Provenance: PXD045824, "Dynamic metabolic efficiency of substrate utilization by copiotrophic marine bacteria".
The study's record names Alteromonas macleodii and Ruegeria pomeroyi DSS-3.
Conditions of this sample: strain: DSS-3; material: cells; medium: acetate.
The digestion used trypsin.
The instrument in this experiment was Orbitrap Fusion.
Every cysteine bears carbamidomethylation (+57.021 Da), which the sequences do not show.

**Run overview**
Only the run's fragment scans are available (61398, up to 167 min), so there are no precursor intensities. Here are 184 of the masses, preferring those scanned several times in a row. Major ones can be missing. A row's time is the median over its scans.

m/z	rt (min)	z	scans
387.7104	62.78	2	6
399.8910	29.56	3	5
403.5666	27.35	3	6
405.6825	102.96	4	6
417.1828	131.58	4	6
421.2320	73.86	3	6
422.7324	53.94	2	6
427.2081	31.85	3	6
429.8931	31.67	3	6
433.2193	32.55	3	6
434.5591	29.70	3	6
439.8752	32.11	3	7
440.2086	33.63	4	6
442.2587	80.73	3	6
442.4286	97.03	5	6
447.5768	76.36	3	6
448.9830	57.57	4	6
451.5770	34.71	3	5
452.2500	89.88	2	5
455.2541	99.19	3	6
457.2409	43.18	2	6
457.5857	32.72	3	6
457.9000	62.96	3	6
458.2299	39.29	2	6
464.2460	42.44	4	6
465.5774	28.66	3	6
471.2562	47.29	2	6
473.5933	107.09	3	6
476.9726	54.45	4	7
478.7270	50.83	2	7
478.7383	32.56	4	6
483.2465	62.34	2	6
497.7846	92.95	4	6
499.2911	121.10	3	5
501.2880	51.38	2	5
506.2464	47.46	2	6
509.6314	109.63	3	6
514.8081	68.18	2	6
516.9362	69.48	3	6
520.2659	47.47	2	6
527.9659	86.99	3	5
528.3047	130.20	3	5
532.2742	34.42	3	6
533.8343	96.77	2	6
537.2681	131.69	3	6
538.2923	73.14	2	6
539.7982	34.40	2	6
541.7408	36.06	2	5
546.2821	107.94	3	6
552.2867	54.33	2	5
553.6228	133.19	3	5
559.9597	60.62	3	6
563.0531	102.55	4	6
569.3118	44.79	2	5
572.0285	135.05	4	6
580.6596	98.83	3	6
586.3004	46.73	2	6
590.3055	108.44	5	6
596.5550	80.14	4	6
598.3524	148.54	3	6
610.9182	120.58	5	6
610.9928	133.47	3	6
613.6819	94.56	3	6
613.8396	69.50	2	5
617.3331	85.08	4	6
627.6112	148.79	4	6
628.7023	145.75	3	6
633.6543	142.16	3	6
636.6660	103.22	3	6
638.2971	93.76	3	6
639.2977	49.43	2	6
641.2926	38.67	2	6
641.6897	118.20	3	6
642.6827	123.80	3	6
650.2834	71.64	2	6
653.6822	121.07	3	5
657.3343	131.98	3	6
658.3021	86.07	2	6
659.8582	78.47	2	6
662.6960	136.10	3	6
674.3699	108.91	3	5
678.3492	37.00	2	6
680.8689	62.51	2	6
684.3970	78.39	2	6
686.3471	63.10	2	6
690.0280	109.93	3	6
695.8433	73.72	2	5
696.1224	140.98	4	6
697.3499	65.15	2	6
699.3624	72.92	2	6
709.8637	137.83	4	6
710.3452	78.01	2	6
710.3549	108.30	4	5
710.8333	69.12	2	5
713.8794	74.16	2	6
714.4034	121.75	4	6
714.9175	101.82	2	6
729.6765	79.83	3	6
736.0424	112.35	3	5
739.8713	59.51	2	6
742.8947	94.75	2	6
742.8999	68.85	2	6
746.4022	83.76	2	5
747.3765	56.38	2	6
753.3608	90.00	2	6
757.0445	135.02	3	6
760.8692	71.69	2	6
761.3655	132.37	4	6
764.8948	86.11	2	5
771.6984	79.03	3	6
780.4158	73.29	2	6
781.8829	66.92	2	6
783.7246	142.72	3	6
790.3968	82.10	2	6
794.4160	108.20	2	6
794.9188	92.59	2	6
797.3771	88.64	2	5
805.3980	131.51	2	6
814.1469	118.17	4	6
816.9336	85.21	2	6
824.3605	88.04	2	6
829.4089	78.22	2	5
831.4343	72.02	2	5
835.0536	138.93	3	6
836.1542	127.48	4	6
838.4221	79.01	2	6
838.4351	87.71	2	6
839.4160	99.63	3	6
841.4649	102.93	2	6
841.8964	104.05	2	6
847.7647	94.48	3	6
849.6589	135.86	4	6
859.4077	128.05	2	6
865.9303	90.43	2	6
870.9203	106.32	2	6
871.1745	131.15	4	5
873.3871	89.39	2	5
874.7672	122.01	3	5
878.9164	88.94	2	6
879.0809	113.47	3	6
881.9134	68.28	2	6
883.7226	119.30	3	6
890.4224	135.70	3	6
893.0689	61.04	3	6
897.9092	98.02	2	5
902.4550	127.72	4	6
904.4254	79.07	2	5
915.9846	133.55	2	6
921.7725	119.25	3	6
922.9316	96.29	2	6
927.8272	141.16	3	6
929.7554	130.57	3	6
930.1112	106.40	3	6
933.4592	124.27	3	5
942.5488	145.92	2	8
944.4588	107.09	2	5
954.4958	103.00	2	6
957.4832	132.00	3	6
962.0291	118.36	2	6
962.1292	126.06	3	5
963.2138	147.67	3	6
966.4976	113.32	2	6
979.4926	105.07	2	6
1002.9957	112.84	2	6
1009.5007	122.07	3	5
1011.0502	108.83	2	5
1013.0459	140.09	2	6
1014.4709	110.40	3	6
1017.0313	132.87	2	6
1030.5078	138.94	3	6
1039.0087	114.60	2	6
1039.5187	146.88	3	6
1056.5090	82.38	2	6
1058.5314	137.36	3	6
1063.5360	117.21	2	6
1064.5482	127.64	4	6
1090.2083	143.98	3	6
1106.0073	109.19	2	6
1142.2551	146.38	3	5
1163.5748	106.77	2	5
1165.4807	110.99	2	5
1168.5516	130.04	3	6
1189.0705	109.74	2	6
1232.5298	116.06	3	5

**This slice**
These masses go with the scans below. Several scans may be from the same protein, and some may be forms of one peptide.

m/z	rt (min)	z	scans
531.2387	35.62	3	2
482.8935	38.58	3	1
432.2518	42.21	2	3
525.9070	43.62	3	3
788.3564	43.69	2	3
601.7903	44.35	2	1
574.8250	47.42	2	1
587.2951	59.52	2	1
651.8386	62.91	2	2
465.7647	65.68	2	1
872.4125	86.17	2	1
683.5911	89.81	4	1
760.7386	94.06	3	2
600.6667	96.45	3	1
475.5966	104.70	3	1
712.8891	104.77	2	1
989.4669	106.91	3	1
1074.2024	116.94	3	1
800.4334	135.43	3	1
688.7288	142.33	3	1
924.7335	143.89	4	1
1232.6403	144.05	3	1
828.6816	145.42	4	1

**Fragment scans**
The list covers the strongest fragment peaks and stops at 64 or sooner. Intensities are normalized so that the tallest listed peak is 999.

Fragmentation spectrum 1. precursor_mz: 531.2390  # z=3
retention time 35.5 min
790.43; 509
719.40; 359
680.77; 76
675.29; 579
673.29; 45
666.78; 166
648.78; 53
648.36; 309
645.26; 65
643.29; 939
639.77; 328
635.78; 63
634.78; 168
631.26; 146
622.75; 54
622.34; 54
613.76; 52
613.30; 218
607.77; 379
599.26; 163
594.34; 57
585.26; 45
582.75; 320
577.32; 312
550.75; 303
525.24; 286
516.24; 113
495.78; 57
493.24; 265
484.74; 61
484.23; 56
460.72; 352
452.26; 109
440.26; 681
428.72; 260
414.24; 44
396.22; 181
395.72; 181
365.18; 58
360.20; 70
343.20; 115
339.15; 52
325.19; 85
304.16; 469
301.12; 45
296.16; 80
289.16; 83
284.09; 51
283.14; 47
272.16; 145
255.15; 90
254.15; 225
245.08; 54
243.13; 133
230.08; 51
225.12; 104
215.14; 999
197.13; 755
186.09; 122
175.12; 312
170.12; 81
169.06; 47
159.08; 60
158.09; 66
Peptide: EIANDESRPM[Oxidation]EER - confident
Interpreted peaks:
158.09	y1-NH3
175.12	y1
215.14	a2
225.12	b2-H2O
243.13	b2
296.16	b3-H2O
301.12	int. AND
304.16	y2
339.15	y5^2+
428.72	y7-CH4SO^2+
460.72	y7^2+
493.24	y8-CH4SO^2+
516.24	y8-H2O^2+
525.24	y8^2+
550.75	y9-CH4SO^2+
582.75	y9^2+
607.77	y10-CH4SO^2+
613.30	y5-CH4SO
631.26	y10-NH3^2+
635.78	b11-H2O^2+
639.77	y10^2+
643.29	y11-CH4SO^2+
666.78	y11-NH3^2+
675.29	y11^2+
Apparently also in the isolation window: ASIAAAHPAPR, charge 2, m/z 531.30; its peaks: b2 159.08, b3 272.16, b4 343.20, b5 414.24, y4 440.26, y5 577.32, y6 648.36, y7 719.40, y8 790.43

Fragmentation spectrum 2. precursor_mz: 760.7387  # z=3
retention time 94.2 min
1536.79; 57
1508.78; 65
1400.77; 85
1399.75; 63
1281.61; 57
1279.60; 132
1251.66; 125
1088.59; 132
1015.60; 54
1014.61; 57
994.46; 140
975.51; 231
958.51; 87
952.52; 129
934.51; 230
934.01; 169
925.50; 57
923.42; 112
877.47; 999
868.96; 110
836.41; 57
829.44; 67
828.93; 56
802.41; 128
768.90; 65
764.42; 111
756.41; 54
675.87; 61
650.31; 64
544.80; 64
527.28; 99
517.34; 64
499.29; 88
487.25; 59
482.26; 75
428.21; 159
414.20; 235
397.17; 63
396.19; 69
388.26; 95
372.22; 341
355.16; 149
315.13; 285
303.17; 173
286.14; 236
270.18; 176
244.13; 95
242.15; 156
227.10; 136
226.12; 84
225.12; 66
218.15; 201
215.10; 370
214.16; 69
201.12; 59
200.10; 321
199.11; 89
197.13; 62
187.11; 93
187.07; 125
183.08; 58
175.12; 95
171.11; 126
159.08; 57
Peptide: VDAQLPEQTNLLRPGMEGIAK - confident
Interpreted peaks:
159.08	int. DA-CO
171.11	int. GI
187.07	int. DA
187.11	a2
199.11	int. PE-CO
200.10	int. AQ
201.12	y2-NH3
215.10	b2
218.15	y2
227.10	int. PE
286.14	b3
315.13	int. DAQ
355.16	int. PEQ
388.26	y4
396.19	b4-H2O
397.17	b4-NH3
414.20	b4
428.21	int. DAQL
499.29	y5-H2O
527.28	b5
764.42	y14^2+
802.41	y8
828.93	y15^2+
829.44	y15^2+ M+1
868.96	y16-NH3^2+
877.47	y16^2+
925.50	y17-NH3^2+
934.01	y17^2+
934.51	y17^2+ M+1
958.51	y9
Apparently also in the isolation window: LQDGLASWYDPQK, charge 2, m/z 760.87; its peaks: b2 242.15, y3 372.22, y4 487.25, y5 650.31, y7 923.42, y8 994.46, y11 1279.60

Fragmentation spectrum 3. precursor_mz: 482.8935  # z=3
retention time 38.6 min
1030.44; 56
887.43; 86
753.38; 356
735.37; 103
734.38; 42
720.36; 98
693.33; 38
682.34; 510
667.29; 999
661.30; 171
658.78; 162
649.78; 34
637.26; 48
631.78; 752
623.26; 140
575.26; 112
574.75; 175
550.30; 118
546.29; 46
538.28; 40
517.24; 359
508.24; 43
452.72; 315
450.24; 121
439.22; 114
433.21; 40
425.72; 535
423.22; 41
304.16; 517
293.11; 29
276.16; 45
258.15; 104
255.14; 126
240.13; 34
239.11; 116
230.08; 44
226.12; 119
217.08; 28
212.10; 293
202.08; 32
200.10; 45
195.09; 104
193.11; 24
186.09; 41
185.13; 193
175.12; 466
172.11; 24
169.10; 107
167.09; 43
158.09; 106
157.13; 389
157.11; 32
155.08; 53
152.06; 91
Compared with scan 1, this peptide measures about 145.04 Da lighter. Recurring here: scan 1's y1 and y2. Shifted by that mass, divided by the ion's charge: that scan's y8^2+ to 452.72 (y7^2+ here).
Peptide: IANDESRPMEER - confident
Interpreted peaks:
157.11	y1-H2O
157.13	a2
158.09	y1-NH3
175.12	y1
185.13	b2
186.09	int. AN
202.08	int. ND-CO
217.08	int. ES
230.08	int. ND
304.16	y2
433.21	y3
452.72	y7^2+
508.24	y8-H2O^2+
517.24	y8^2+
574.75	y9^2+
623.26	y10-NH3^2+
631.78	y10^2+
658.78	y11-NH3^2+
661.30	y5
667.29	y11^2+

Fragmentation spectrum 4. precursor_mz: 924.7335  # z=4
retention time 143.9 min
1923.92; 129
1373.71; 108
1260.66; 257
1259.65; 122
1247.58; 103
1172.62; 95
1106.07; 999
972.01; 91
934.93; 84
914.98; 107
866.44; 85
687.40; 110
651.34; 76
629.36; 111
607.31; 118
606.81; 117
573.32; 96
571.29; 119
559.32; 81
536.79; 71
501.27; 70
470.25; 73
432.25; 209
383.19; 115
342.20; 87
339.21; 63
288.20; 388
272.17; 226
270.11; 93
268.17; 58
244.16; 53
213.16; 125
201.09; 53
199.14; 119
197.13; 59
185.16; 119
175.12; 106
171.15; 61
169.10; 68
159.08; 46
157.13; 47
Peptide: VVASPLDGYVASAAAIPGDIVAENDILATLDDRDLR - possible
Interpreted peaks:
159.08	int. AS
171.15	a2
175.12	y1
185.16	int. IV-CO
199.14	b2
201.09	int. AE
213.16	int. IV
268.17	int. IPG
270.11	int. PGD
288.20	y2
339.21	b4-H2O
342.20	int. DIL
383.19	int. PLDG
559.32	y4
914.98	y16^2+
1106.07	y20^2+
1260.66	y24-NH3^2+

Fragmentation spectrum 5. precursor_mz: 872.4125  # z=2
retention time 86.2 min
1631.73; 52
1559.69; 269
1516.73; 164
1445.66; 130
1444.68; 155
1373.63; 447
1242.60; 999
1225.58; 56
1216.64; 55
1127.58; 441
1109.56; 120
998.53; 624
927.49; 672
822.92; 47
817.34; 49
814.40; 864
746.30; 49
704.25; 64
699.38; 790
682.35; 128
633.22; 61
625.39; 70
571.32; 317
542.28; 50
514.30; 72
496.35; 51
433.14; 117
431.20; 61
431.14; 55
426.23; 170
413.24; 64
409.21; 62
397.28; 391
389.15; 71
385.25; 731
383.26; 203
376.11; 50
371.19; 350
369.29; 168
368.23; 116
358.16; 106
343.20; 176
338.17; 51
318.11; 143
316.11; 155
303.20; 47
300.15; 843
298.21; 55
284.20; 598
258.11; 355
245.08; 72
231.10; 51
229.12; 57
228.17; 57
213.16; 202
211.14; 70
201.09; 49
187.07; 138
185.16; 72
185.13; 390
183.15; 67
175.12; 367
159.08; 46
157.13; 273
Peptide: IADAMDEAIDQGEPIR - confident
Interpreted peaks:
157.13	a2
159.08	int. AD-CO
175.12	y1
183.15	int. PI-CO
185.13	b2
187.07	int. AD
201.09	int. EA
211.14	int. PI
229.12	int. ID
245.08	int. DE
258.11	int. ADA
300.15	b3
316.11	int. DEA
318.11	int. DAM
343.20	a4
368.23	y3-NH3
371.19	b4
376.11	int. MDE
385.25	y3
389.15	int. ADAM
433.14	int. DAMD
514.30	y4
571.32	y5
682.35	y6-NH3
699.38	y6
746.30	b7
814.40	y7
817.34	b8
927.49	y8
998.53	y9
1109.56	y10-H2O
1127.58	y10
1225.58	y11-NH3
1242.60	y11
1373.63	y12
1444.68	y13
1559.69	y14

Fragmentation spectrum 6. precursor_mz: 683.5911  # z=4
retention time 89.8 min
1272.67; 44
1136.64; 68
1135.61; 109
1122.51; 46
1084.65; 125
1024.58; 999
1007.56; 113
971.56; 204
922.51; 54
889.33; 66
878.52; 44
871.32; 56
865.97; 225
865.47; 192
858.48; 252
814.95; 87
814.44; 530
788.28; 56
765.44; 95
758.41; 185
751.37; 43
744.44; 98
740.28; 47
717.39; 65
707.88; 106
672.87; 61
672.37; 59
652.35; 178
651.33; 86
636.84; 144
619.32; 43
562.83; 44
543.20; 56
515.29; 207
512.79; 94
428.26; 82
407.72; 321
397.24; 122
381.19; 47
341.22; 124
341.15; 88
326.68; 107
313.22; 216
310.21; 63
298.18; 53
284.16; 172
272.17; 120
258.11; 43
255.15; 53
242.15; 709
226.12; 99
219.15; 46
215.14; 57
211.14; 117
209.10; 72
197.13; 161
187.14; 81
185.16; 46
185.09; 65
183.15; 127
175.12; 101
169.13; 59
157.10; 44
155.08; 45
Peptide: MPQDSDNTLTLTAAHQELIHSGVPR - probable / M[Oxidation]PQDGENTLTLTAAHQELIHSGVPR - unlikely
Interpreted peaks (top candidate):
175.12	y1
255.15	y2-NH3
272.17	y2
326.68	y6^2+
341.15	int. PQD
381.19	int. TAAH
428.26	y4
515.29	y5
543.20	int. PQDSD
636.84	y11^2+
652.35	y6
672.37	y12^2+
672.87	y12^2+ M+1
707.88	y13^2+
758.41	y14^2+
765.44	y7
788.28	b7
814.95	y15^2+
865.47	y16^2+
865.97	y16^2+ M+1
871.32	b8-H2O
878.52	y8
889.33	b8
1007.56	y9
1135.61	y10
1272.67	y11

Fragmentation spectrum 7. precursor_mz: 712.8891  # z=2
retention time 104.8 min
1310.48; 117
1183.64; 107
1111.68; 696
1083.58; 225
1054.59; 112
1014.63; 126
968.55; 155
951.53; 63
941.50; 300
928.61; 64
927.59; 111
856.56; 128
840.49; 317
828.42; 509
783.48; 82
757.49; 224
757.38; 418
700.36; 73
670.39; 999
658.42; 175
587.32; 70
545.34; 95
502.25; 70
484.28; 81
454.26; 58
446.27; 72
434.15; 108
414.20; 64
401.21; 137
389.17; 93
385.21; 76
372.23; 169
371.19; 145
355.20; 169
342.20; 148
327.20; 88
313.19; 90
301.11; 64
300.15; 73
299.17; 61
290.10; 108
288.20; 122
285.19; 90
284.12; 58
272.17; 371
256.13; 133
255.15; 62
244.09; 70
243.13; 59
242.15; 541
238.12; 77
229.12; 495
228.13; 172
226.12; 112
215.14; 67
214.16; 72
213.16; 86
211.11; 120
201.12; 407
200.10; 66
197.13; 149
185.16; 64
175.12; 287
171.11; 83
Peptide: AAVELLAGALDEPR - confident
Interpreted peaks:
175.12	y1
200.10	int. AGA
214.16	a3
242.15	b3
255.15	y2-NH3
272.17	y2
300.15	int. AVE
342.20	int. VEL
371.19	b4
401.21	y3
700.36	y6
757.38	y7
828.42	y8
941.50	y9
1054.59	y10
Apparently also in the isolation window: AGIAPSAVVLVATVR, charge 2, m/z 712.43; its peaks: b4 313.19, y4 446.27, y5 545.34, y6 658.42, y7 757.49, y8 856.56, y10 1014.63, y11 1111.68

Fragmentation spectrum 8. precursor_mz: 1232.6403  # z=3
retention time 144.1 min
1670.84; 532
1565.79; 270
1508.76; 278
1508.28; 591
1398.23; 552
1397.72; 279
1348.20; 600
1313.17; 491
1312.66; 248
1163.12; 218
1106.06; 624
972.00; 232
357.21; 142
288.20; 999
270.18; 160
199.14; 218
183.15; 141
Peptide: VVASPLDGYVASAAAIPGDIVAENDILATLDDRDLR - possible
Interpreted peaks:
199.14	b2
270.18	b3
288.20	y2
357.21	b4
1106.06	y20^2+
1312.66	y25^2+
1313.17	y25^2+ M+1
1348.20	y26^2+
1397.72	y27^2+
1398.23	y27^2+ M+1

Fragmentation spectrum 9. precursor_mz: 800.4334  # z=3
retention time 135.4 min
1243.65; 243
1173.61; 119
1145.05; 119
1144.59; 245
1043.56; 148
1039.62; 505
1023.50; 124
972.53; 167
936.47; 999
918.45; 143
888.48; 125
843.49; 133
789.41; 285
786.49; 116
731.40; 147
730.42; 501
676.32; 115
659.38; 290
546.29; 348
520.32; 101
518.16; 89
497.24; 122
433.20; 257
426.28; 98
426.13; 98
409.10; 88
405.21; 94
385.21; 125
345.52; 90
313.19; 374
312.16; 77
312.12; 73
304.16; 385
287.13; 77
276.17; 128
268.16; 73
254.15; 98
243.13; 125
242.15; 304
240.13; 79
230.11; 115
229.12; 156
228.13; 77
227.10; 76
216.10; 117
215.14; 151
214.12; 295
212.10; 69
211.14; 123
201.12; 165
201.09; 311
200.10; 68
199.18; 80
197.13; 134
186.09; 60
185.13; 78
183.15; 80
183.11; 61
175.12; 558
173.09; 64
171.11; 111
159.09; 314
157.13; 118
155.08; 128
Peptide: AAIGITATQISQAEAEIALLEER as its M+1 isotope - confident
Interpreted peaks:
155.08	int. TA-H2O
157.13	int. AI-CO
171.11	int. IG
173.09	int. TA
175.12	y1
183.11	int. IS-H2O
185.13	int. AI
197.13	int. IT-H2O
200.10	int. QA
201.09	int. AE
201.12	int. IS
212.10	int. TQ-H2O
215.14	int. IT
216.10	int. SQ
230.11	int. TQ
242.15	int. QI
243.13	int. EI
287.13	y2-NH3
304.16	y2
313.19	b4
385.21	int. AEIA
433.20	y3
546.29	y4
659.38	y5
730.42	y6
843.49	y7
972.53	y8
1043.56	y9
1243.65	y11

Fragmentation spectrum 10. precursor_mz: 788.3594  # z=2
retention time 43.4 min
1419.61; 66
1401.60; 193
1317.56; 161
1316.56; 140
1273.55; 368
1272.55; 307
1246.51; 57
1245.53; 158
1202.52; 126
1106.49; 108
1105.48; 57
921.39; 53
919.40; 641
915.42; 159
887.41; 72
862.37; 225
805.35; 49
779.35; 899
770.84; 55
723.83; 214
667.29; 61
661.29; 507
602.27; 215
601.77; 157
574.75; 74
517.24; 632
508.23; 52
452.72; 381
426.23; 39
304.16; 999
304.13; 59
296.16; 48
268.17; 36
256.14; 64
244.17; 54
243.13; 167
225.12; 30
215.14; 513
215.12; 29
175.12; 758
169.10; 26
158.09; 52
Relative to scan 1, this peptide measures about 15.99 Da lighter. Recurring here: that scan's b2, y1 and y2. Shifted by that mass, divided by the ion's charge: scan 1's y7^2+ to 452.72, y8^2+ to 517.24, y9^2+ to 574.75, y11^2+ to 667.29.
Peptide: EIANDESRPMEER - confident
Interpreted peaks:
158.09	y1-NH3
175.12	y1
215.14	a2
225.12	b2-H2O
243.13	b2
296.16	b3-H2O
304.16	y2
452.72	y7^2+
508.23	y8-H2O^2+
517.24	y8^2+
574.75	y9^2+
661.29	y5
667.29	y11^2+
723.83	y12^2+
779.35	prec-H2O^2+
887.41	y7-NH3
915.42	b8
1272.55	b11
1273.55	b11 M+1
1316.56	y11-NH3
1317.56	y11-NH3 M+1
1401.60	b12

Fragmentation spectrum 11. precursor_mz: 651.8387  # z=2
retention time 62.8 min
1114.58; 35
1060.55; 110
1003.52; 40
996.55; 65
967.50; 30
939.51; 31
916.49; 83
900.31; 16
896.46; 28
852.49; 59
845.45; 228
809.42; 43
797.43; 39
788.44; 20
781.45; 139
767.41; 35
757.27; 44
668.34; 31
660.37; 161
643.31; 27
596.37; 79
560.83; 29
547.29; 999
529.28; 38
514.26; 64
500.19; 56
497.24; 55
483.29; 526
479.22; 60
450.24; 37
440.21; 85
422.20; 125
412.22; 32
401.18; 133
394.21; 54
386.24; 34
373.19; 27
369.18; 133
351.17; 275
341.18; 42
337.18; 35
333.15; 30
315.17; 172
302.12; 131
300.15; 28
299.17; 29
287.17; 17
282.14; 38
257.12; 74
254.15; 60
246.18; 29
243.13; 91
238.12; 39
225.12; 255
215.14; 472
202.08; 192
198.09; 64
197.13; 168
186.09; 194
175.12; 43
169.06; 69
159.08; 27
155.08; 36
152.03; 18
Peptide: ELGSAGQIPGM[Oxidation]VK - confident
Interpreted peaks:
155.08	int. PG
159.08	int. SA
186.09	int. GQ
215.14	a2
225.12	b2-H2O
243.13	b2
246.18	y2
257.12	int. AGQ
282.14	b3-H2O
299.17	int. GQI
300.15	b3
302.12	int. PGM[Oxidation]
369.18	b4-H2O
386.24	y4-CH4SO
401.18	int. PGM[Oxidation]V
440.21	b5-H2O
450.24	y4
483.29	y5-CH4SO
497.24	b6-H2O
547.29	y5
596.37	y6-CH4SO
643.31	b7
660.37	y6
781.45	y8-CH4SO
845.45	y8
852.49	y9-CH4SO
916.49	y9
1003.52	y10
1060.55	y11

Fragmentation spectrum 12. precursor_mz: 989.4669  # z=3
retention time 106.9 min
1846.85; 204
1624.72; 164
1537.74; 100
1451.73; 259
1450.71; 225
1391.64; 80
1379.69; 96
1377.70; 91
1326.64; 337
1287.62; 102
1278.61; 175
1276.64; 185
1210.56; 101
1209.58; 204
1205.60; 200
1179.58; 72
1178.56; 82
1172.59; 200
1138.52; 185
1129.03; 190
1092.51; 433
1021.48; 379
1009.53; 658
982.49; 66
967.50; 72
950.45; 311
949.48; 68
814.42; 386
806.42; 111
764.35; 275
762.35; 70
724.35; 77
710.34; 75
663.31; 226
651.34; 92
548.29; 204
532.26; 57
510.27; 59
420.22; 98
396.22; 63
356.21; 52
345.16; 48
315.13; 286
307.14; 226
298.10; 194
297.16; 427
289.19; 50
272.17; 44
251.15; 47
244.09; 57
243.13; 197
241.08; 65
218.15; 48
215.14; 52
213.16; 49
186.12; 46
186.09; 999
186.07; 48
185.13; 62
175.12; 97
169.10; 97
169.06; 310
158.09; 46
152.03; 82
Peptide: GQEPAQVSSVHPDEQTALAAWTDQLCK - confident
Interpreted peaks:
158.09	a2
169.06	b2-NH3
169.10	int. PA
185.13	int. AL
186.09	b2
244.09	int. DQ
297.16	int. PAQ
298.10	b3-NH3
307.14	y2
315.13	b3
396.22	int. PAQV
420.22	y3
548.29	y4
663.31	y5
710.34	b7
764.35	y6
950.45	y7
1021.48	y8
1092.51	y9
1129.03	y20^2+
1178.56	y21^2+
1205.60	y10
1276.64	y11
1326.64	y24^2+
1377.70	y12
1846.85	y16

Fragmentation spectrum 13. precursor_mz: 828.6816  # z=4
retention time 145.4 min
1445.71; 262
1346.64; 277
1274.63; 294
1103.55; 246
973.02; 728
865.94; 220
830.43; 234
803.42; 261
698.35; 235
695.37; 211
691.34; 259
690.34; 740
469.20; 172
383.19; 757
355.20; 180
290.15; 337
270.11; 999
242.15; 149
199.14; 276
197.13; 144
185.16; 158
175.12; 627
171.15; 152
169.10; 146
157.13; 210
Peptide: VVASPLDGYVASAAAIPGDIVAENDILATLDDR - possible
Interpreted peaks:
171.15	a2
175.12	y1
199.14	b2
270.11	int. PGD
290.15	y2
355.20	int. VASP
383.19	int. PLDG
690.34	y6
803.42	y7
1274.63	y11

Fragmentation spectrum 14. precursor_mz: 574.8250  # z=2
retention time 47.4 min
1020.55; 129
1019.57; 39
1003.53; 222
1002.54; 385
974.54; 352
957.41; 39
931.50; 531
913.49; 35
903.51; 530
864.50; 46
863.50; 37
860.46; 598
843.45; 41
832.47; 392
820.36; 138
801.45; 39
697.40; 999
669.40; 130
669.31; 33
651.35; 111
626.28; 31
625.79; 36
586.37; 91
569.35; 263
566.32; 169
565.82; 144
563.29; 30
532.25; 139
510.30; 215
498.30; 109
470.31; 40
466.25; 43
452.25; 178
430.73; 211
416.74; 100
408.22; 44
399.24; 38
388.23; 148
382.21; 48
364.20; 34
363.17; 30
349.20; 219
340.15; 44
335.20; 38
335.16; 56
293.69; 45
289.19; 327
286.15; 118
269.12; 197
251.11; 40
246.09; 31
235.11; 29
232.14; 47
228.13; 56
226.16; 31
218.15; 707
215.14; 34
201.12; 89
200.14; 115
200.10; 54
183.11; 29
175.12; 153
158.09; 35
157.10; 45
Peptide: ERLVAQYAAK - confident
Interpreted peaks:
200.10	int. AQ
200.14	y2-H2O
201.12	y2-NH3
218.15	y2
235.11	int. YA
269.12	b2-NH3
286.15	b2
289.19	y3
349.20	b6^2+
363.17	int. AQY
382.21	b3-NH3
399.24	b3
430.73	b7^2+
452.25	y4
466.25	b8^2+
470.31	a4
498.30	b4
510.30	y9^2+
565.82	prec-H2O^2+
569.35	b5
651.35	y6
669.40	a6
697.40	b6
832.47	a7
860.46	b7
863.50	y8
903.51	a8
913.49	b8-H2O
931.50	b8
974.54	a9
1002.54	b9

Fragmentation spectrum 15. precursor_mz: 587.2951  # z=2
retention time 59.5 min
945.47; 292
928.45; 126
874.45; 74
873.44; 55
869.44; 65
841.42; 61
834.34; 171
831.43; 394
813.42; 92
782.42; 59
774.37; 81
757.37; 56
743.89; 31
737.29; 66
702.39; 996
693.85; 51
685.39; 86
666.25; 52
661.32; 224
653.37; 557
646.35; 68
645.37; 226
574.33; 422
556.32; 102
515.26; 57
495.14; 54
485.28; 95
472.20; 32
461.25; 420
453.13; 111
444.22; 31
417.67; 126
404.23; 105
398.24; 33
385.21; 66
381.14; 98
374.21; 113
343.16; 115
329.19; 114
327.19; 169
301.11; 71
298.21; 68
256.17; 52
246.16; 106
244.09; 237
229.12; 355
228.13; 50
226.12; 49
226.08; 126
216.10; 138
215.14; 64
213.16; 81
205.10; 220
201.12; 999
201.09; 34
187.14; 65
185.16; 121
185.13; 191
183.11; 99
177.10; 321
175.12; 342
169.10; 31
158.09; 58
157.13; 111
Peptide: DLNEGALSQAR - confident
Interpreted peaks:
157.13	int. AL-CO
158.09	y1-NH3
175.12	y1
185.13	int. AL
201.12	a2
216.10	int. SQ
226.08	int. NE-H2O
228.13	int. LN
229.12	b2
244.09	int. NE
246.16	y2
301.11	int. NEG
343.16	b3
374.21	y3
444.22	y4-NH3
461.25	y4
472.20	b4
556.32	y5-H2O
574.33	y5
645.37	y6
702.39	y7
813.42	y8-H2O
831.43	y8
945.47	y9

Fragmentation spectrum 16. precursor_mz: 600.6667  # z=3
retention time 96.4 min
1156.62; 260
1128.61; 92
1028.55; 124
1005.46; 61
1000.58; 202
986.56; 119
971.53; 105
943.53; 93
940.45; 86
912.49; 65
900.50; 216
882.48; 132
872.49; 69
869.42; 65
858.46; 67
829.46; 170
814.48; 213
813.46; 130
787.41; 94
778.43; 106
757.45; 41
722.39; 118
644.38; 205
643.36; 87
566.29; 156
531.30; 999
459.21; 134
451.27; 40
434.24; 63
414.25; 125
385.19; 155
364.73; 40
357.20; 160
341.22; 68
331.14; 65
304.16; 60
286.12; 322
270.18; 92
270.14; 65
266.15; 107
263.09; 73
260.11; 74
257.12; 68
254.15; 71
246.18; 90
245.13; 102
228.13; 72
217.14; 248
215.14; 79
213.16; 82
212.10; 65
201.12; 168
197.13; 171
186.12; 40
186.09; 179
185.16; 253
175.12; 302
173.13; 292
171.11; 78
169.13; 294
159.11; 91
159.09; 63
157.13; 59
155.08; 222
Peptide: IMLRELGSAGQIPGMVK - confident
Interpreted peaks:
217.14	a2
245.13	b2
246.18	y2
257.12	int. AGQ
266.15	y5^2+
286.12	int. PGM
385.19	int. PGMV
434.24	y4
531.30	y5
643.36	b5
644.38	y6
778.43	y15^2+
813.46	b7
829.46	y8
882.48	b8-H2O
900.50	b8
971.53	b9
1028.55	b10
1128.61	a11
1156.62	b11

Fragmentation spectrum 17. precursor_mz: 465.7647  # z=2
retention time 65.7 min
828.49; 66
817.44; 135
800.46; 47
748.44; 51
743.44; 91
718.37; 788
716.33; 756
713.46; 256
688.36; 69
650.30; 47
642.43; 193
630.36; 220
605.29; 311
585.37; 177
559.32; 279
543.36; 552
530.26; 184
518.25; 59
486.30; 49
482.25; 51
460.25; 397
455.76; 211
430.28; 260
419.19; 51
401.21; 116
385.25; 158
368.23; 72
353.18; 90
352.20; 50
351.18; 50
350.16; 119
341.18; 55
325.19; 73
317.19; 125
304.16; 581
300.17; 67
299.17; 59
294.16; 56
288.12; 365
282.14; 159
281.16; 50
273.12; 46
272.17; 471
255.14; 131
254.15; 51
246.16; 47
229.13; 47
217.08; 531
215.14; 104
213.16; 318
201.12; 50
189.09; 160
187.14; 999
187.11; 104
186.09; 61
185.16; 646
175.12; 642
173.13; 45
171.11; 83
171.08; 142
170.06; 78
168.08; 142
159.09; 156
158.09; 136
Peptide: IVLSVDER - confident
Interpreted peaks:
158.09	y1-NH3
175.12	y1
185.16	a2
213.16	b2
304.16	y2
351.18	y6-NH3^2+
419.19	y3
518.25	y4
605.29	y5
718.37	y6
817.44	y7
Apparently also in the isolation window: QGLAVGLDR, charge 2, m/z 464.76; its peaks: b2 186.09, b3 299.17, y4 460.25, y5 559.32, y6 630.36, y7 743.44, y8 800.46

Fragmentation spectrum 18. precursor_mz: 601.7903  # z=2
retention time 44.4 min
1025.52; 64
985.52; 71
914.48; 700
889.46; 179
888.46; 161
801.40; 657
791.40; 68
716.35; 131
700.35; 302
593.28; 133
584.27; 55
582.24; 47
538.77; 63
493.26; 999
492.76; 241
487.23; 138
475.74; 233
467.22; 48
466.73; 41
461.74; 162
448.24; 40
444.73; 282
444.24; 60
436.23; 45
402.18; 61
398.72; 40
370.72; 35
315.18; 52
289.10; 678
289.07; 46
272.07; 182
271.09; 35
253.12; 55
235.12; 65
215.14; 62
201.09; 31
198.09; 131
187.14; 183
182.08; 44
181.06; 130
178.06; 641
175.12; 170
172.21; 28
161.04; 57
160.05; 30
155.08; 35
Peptide: CQLTGRPHAY - confident
Interpreted peaks:
182.08	y1
187.14	int. LT-CO
215.14	int. LT
235.12	int. PH
253.12	y2
271.09	b2-H2O
272.07	b2-NH3
289.10	b2
315.18	int. TGR
402.18	b3
448.24	int. GRPH
466.73	b8-H2O^2+
467.22	b8-NH3^2+
475.74	b8^2+
487.23	y4
593.28	prec-NH3^2+
700.35	y6
716.35	b6
801.40	y7
914.48	y8
1025.52	y9-NH3

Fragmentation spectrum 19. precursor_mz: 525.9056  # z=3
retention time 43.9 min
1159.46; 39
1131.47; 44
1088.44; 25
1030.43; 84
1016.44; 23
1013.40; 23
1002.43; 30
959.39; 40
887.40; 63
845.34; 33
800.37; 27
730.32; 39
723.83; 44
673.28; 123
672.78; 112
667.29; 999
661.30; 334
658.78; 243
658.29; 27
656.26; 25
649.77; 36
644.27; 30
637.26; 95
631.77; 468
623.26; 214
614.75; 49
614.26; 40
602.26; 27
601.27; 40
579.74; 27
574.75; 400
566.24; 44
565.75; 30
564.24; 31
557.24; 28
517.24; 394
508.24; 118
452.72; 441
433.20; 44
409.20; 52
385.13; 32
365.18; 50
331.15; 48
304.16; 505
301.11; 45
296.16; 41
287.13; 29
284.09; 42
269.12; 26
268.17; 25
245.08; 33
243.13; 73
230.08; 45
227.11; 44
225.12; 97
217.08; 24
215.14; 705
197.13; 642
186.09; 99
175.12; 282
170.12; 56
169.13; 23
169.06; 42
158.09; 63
Same neutral mass as scan 10, at another charge and at about the same time. Shared peaks include that scan's y1, y2, y5, y7^2+, y8^2+, y9^2+, y11^2+ and y12^2+.
Peptide: EIANDESRPMEER - confident
Interpreted peaks:
158.09	y1-NH3
175.12	y1
186.09	int. AN
215.14	a2
217.08	int. ES
225.12	b2-H2O
230.08	int. ND
243.13	b2
245.08	int. DE
287.13	y2-NH3
296.16	b3-H2O
301.11	int. AND
304.16	y2
331.15	y5^2+
409.20	y6^2+
433.20	y3
452.72	y7^2+
508.24	y8-H2O^2+
517.24	y8^2+
564.24	y4
565.75	y9-H2O^2+
566.24	y9-NH3^2+
574.75	y9^2+
623.26	y10-NH3^2+
631.77	y10^2+
644.27	y5-NH3
658.29	y11-H2O^2+
658.78	y11-NH3^2+
661.30	y5
667.29	y11^2+
723.83	y12^2+
800.37	y6-NH3
887.40	y7-NH3
1016.44	y8-NH3
1131.47	y9-NH3

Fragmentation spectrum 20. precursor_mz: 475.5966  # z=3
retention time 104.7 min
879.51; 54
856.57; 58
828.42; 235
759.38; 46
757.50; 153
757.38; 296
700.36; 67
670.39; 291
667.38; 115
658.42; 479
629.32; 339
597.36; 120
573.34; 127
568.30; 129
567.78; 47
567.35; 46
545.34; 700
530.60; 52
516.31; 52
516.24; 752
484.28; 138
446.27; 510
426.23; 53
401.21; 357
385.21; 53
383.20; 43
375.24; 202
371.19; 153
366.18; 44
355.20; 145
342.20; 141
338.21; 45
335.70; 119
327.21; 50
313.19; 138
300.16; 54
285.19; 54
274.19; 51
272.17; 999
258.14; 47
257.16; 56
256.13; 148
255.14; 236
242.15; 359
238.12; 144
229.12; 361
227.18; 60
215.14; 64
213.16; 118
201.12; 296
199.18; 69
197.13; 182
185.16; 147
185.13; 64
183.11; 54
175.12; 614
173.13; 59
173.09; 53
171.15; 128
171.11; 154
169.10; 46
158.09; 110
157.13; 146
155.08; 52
The same neutral mass as scan 7, in a different charge state and at about the same time. Recurring here: that scan's b3, b4, y1, y2, y3, y6, y7 and y8.
Peptide: AAVELLAGALDEPR - confident
Interpreted peaks:
157.13	int. LA-CO
158.09	y1-NH3
171.11	int. AV
175.12	y1
185.13	int. LA
199.18	int. LL-CO
201.12	int. VE-CO
227.18	int. LL
229.12	int. VE
242.15	b3
255.14	y2-NH3
272.17	y2
300.16	int. AVE
342.20	int. VEL
371.19	b4
383.20	y3-H2O
401.21	y3
484.28	b5
516.24	y4
597.36	b6
629.32	y5
700.36	y6
757.38	y7
828.42	y8
Apparently also in the isolation window: AGIAPSAVVLVATVR, charge 3, m/z 475.29; its peaks: y2 274.19, b4 313.19, y3 375.24, y4 446.27, y5 545.34, y6 658.42, b8 667.38

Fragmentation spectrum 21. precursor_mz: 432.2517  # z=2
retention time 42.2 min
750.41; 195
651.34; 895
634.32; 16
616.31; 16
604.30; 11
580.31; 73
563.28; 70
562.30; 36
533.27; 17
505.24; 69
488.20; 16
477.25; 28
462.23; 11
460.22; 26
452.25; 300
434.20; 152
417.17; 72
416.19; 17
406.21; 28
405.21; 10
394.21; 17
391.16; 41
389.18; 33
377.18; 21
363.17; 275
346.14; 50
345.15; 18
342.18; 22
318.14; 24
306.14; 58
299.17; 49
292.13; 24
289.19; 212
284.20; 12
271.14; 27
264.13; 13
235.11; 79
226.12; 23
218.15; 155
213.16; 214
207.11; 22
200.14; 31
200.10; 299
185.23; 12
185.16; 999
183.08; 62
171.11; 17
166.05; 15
Relative to scan 14, the neutral mass is about 285.15 Da lighter. Recurring here: scan 14's y2, y3, y4 and y6. Shifted by that mass: scan 14's b4 to 213.16 (b2 here), b5 to 284.20 (b3 here).
Peptide: LVAQYAAK - confident
Interpreted peaks:
171.11	int. VA
185.16	a2
200.10	int. AQ
200.14	y2-H2O
207.11	int. YA-CO
213.16	b2
218.15	y2
235.11	int. YA
264.13	int. QY-CO
284.20	b3
289.19	y3
292.13	int. QY
299.17	int. VAQ
306.14	int. YAA
363.17	int. AQY
434.20	int. AQYA
452.25	y4
462.23	int. VAQY
563.28	y5-NH3
580.31	y5
634.32	y6-NH3
651.34	y6
750.41	y7

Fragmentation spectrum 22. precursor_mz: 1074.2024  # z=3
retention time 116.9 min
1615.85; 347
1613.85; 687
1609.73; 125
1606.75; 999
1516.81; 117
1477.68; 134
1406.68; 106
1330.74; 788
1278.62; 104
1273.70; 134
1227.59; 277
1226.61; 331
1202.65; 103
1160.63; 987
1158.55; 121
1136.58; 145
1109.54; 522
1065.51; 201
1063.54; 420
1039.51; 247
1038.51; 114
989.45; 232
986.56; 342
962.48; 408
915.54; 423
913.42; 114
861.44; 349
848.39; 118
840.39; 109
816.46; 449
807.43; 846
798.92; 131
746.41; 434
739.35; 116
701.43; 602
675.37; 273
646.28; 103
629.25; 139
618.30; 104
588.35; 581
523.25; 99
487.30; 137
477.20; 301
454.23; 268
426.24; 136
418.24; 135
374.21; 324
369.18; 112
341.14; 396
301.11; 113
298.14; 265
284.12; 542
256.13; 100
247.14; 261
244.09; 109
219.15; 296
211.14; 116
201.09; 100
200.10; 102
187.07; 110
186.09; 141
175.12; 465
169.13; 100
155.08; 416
Peptide: DTGPFQLAAHAPAEAEPGEGLSSAVDLTIAQR as its M+1 isotope - confident
Interpreted peaks:
155.08	int. GP
175.12	y1
187.07	int. GE
200.10	int. AQ
201.09	int. AE
244.09	int. GEG
256.13	int. TGP
284.12	int. EPG
298.14	int. PAE
341.14	int. PGEG
369.18	int. APAE
374.21	y3
454.23	int. PGEGL
487.30	y4
588.35	y5
629.25	b6-NH3
646.28	b6
701.43	y6
739.35	b15^2+
798.92	y16-NH3^2+
807.43	y16^2+
816.46	y7
915.54	y8
986.56	y9
1038.51	b10
1065.51	b22-NH3^2+
1109.54	b11
1160.63	y11
1273.70	y12
1330.74	y13
1406.68	b14
1477.68	b15
1516.81	y15
1606.75	b16
1613.85	y16

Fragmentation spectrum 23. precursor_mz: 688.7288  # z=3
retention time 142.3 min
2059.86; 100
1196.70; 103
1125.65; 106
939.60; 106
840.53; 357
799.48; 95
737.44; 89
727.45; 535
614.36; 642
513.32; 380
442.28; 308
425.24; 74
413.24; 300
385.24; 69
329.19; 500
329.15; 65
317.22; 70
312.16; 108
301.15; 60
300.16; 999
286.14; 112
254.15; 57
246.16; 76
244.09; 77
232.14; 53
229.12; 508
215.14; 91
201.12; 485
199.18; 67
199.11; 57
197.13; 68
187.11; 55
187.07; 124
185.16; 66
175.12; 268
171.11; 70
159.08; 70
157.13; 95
Peptide: DLALVGEGLAGEVILTALPGR - confident
Interpreted peaks:
159.08	int. GE-CO
171.11	int. GL
175.12	y1
187.07	int. GE
197.13	int. LT-H2O
201.12	a2
215.14	int. LT
229.12	b2
232.14	y2
244.09	int. GEG
286.14	int. VGE
300.16	b3
312.16	y3-NH3
329.19	y3
385.24	a4
413.24	b4
442.28	y4
513.32	y5
614.36	y6
727.45	y7
840.53	y8
939.60	y9
1196.70	y12

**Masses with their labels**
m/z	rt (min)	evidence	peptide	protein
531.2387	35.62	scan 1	EIANDESRPM[Oxidation]EER	rpsN
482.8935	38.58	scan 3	IANDESRPMEER	rpsN
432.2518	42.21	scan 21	LVAQYAAK	rpsN
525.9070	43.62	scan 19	EIANDESRPMEER	rpsN
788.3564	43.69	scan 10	EIANDESRPMEER	rpsN
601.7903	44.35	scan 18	CQLTGRPHAY	rpsN
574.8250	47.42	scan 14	ERLVAQYAAK	rpsN
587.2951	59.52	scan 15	DLNEGALSQAR	GAF domain protein (Q5LPY1)
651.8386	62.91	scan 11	ELGSAGQIPGM[Oxidation]VK	rpsN
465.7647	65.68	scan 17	IVLSVDER	GAF domain protein (Q5LPY1)
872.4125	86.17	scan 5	IADAMDEAIDQGEPIR	GAF domain protein (Q5LPY1)
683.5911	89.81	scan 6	MPQDSDNTLTLTAAHQELIHSGVPR	GAF domain protein (Q5LPY1)
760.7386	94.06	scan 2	VDAQLPEQTNLLRPGMEGIAK	GAF domain protein (Q5LPY1)
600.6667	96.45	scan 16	IMLRELGSAGQIPGMVK	rpsN
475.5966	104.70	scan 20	AAVELLAGALDEPR	GAF domain protein (Q5LPY1)
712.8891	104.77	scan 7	AAVELLAGALDEPR	GAF domain protein (Q5LPY1)
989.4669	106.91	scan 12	GQEPAQVSSVHPDEQTALAAWTDQLCK	GAF domain protein (Q5LPY1)
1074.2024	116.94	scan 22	DTGPFQLAAHAPAEAEPGEGLSSAVDLTIAQR as its M+1 isotope	GAF domain protein (Q5LPY1)
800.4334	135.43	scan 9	AAIGITATQISQAEAEIALLEER as its M+1 isotope	GAF domain protein (Q5LPY1)
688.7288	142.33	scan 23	DLALVGEGLAGEVILTALPGR	GAF domain protein (Q5LPY1)
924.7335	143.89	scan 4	VVASPLDGYVASAAAIPGDIVAENDILATLDDRDLR (uncertain)	GAF domain protein (Q5LPY1), if the peptide is right
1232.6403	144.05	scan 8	VVASPLDGYVASAAAIPGDIVAENDILATLDDRDLR (uncertain)	GAF domain protein (Q5LPY1), if the peptide is right
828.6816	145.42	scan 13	VVASPLDGYVASAAAIPGDIVAENDILATLDDR (uncertain)	GAF domain protein (Q5LPY1), if the peptide is right

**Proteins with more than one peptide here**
- Scans 1, 3, 10, 11, 14, 16, 18, 19 and 21: 7 peptides of Small ribosomal subunit protein uS14 (rpsN, Q5LW45). These scans cover residues 14-23, 29-41, 64-73 and 82-98 of its 101 residues.
- Scans 2, 5, 6, 7, 9, 12, 15, 17, 20, 22 and 23: 10 peptides of GAF domain protein (SPO2715, Q5LPY1). These scans cover residues 17-43, 58-89, 155-165, 168-181, 233-273, 450-472, 516-544 and 568-588 of its 617 residues. Scans 4, 8 and 13 may belong here too.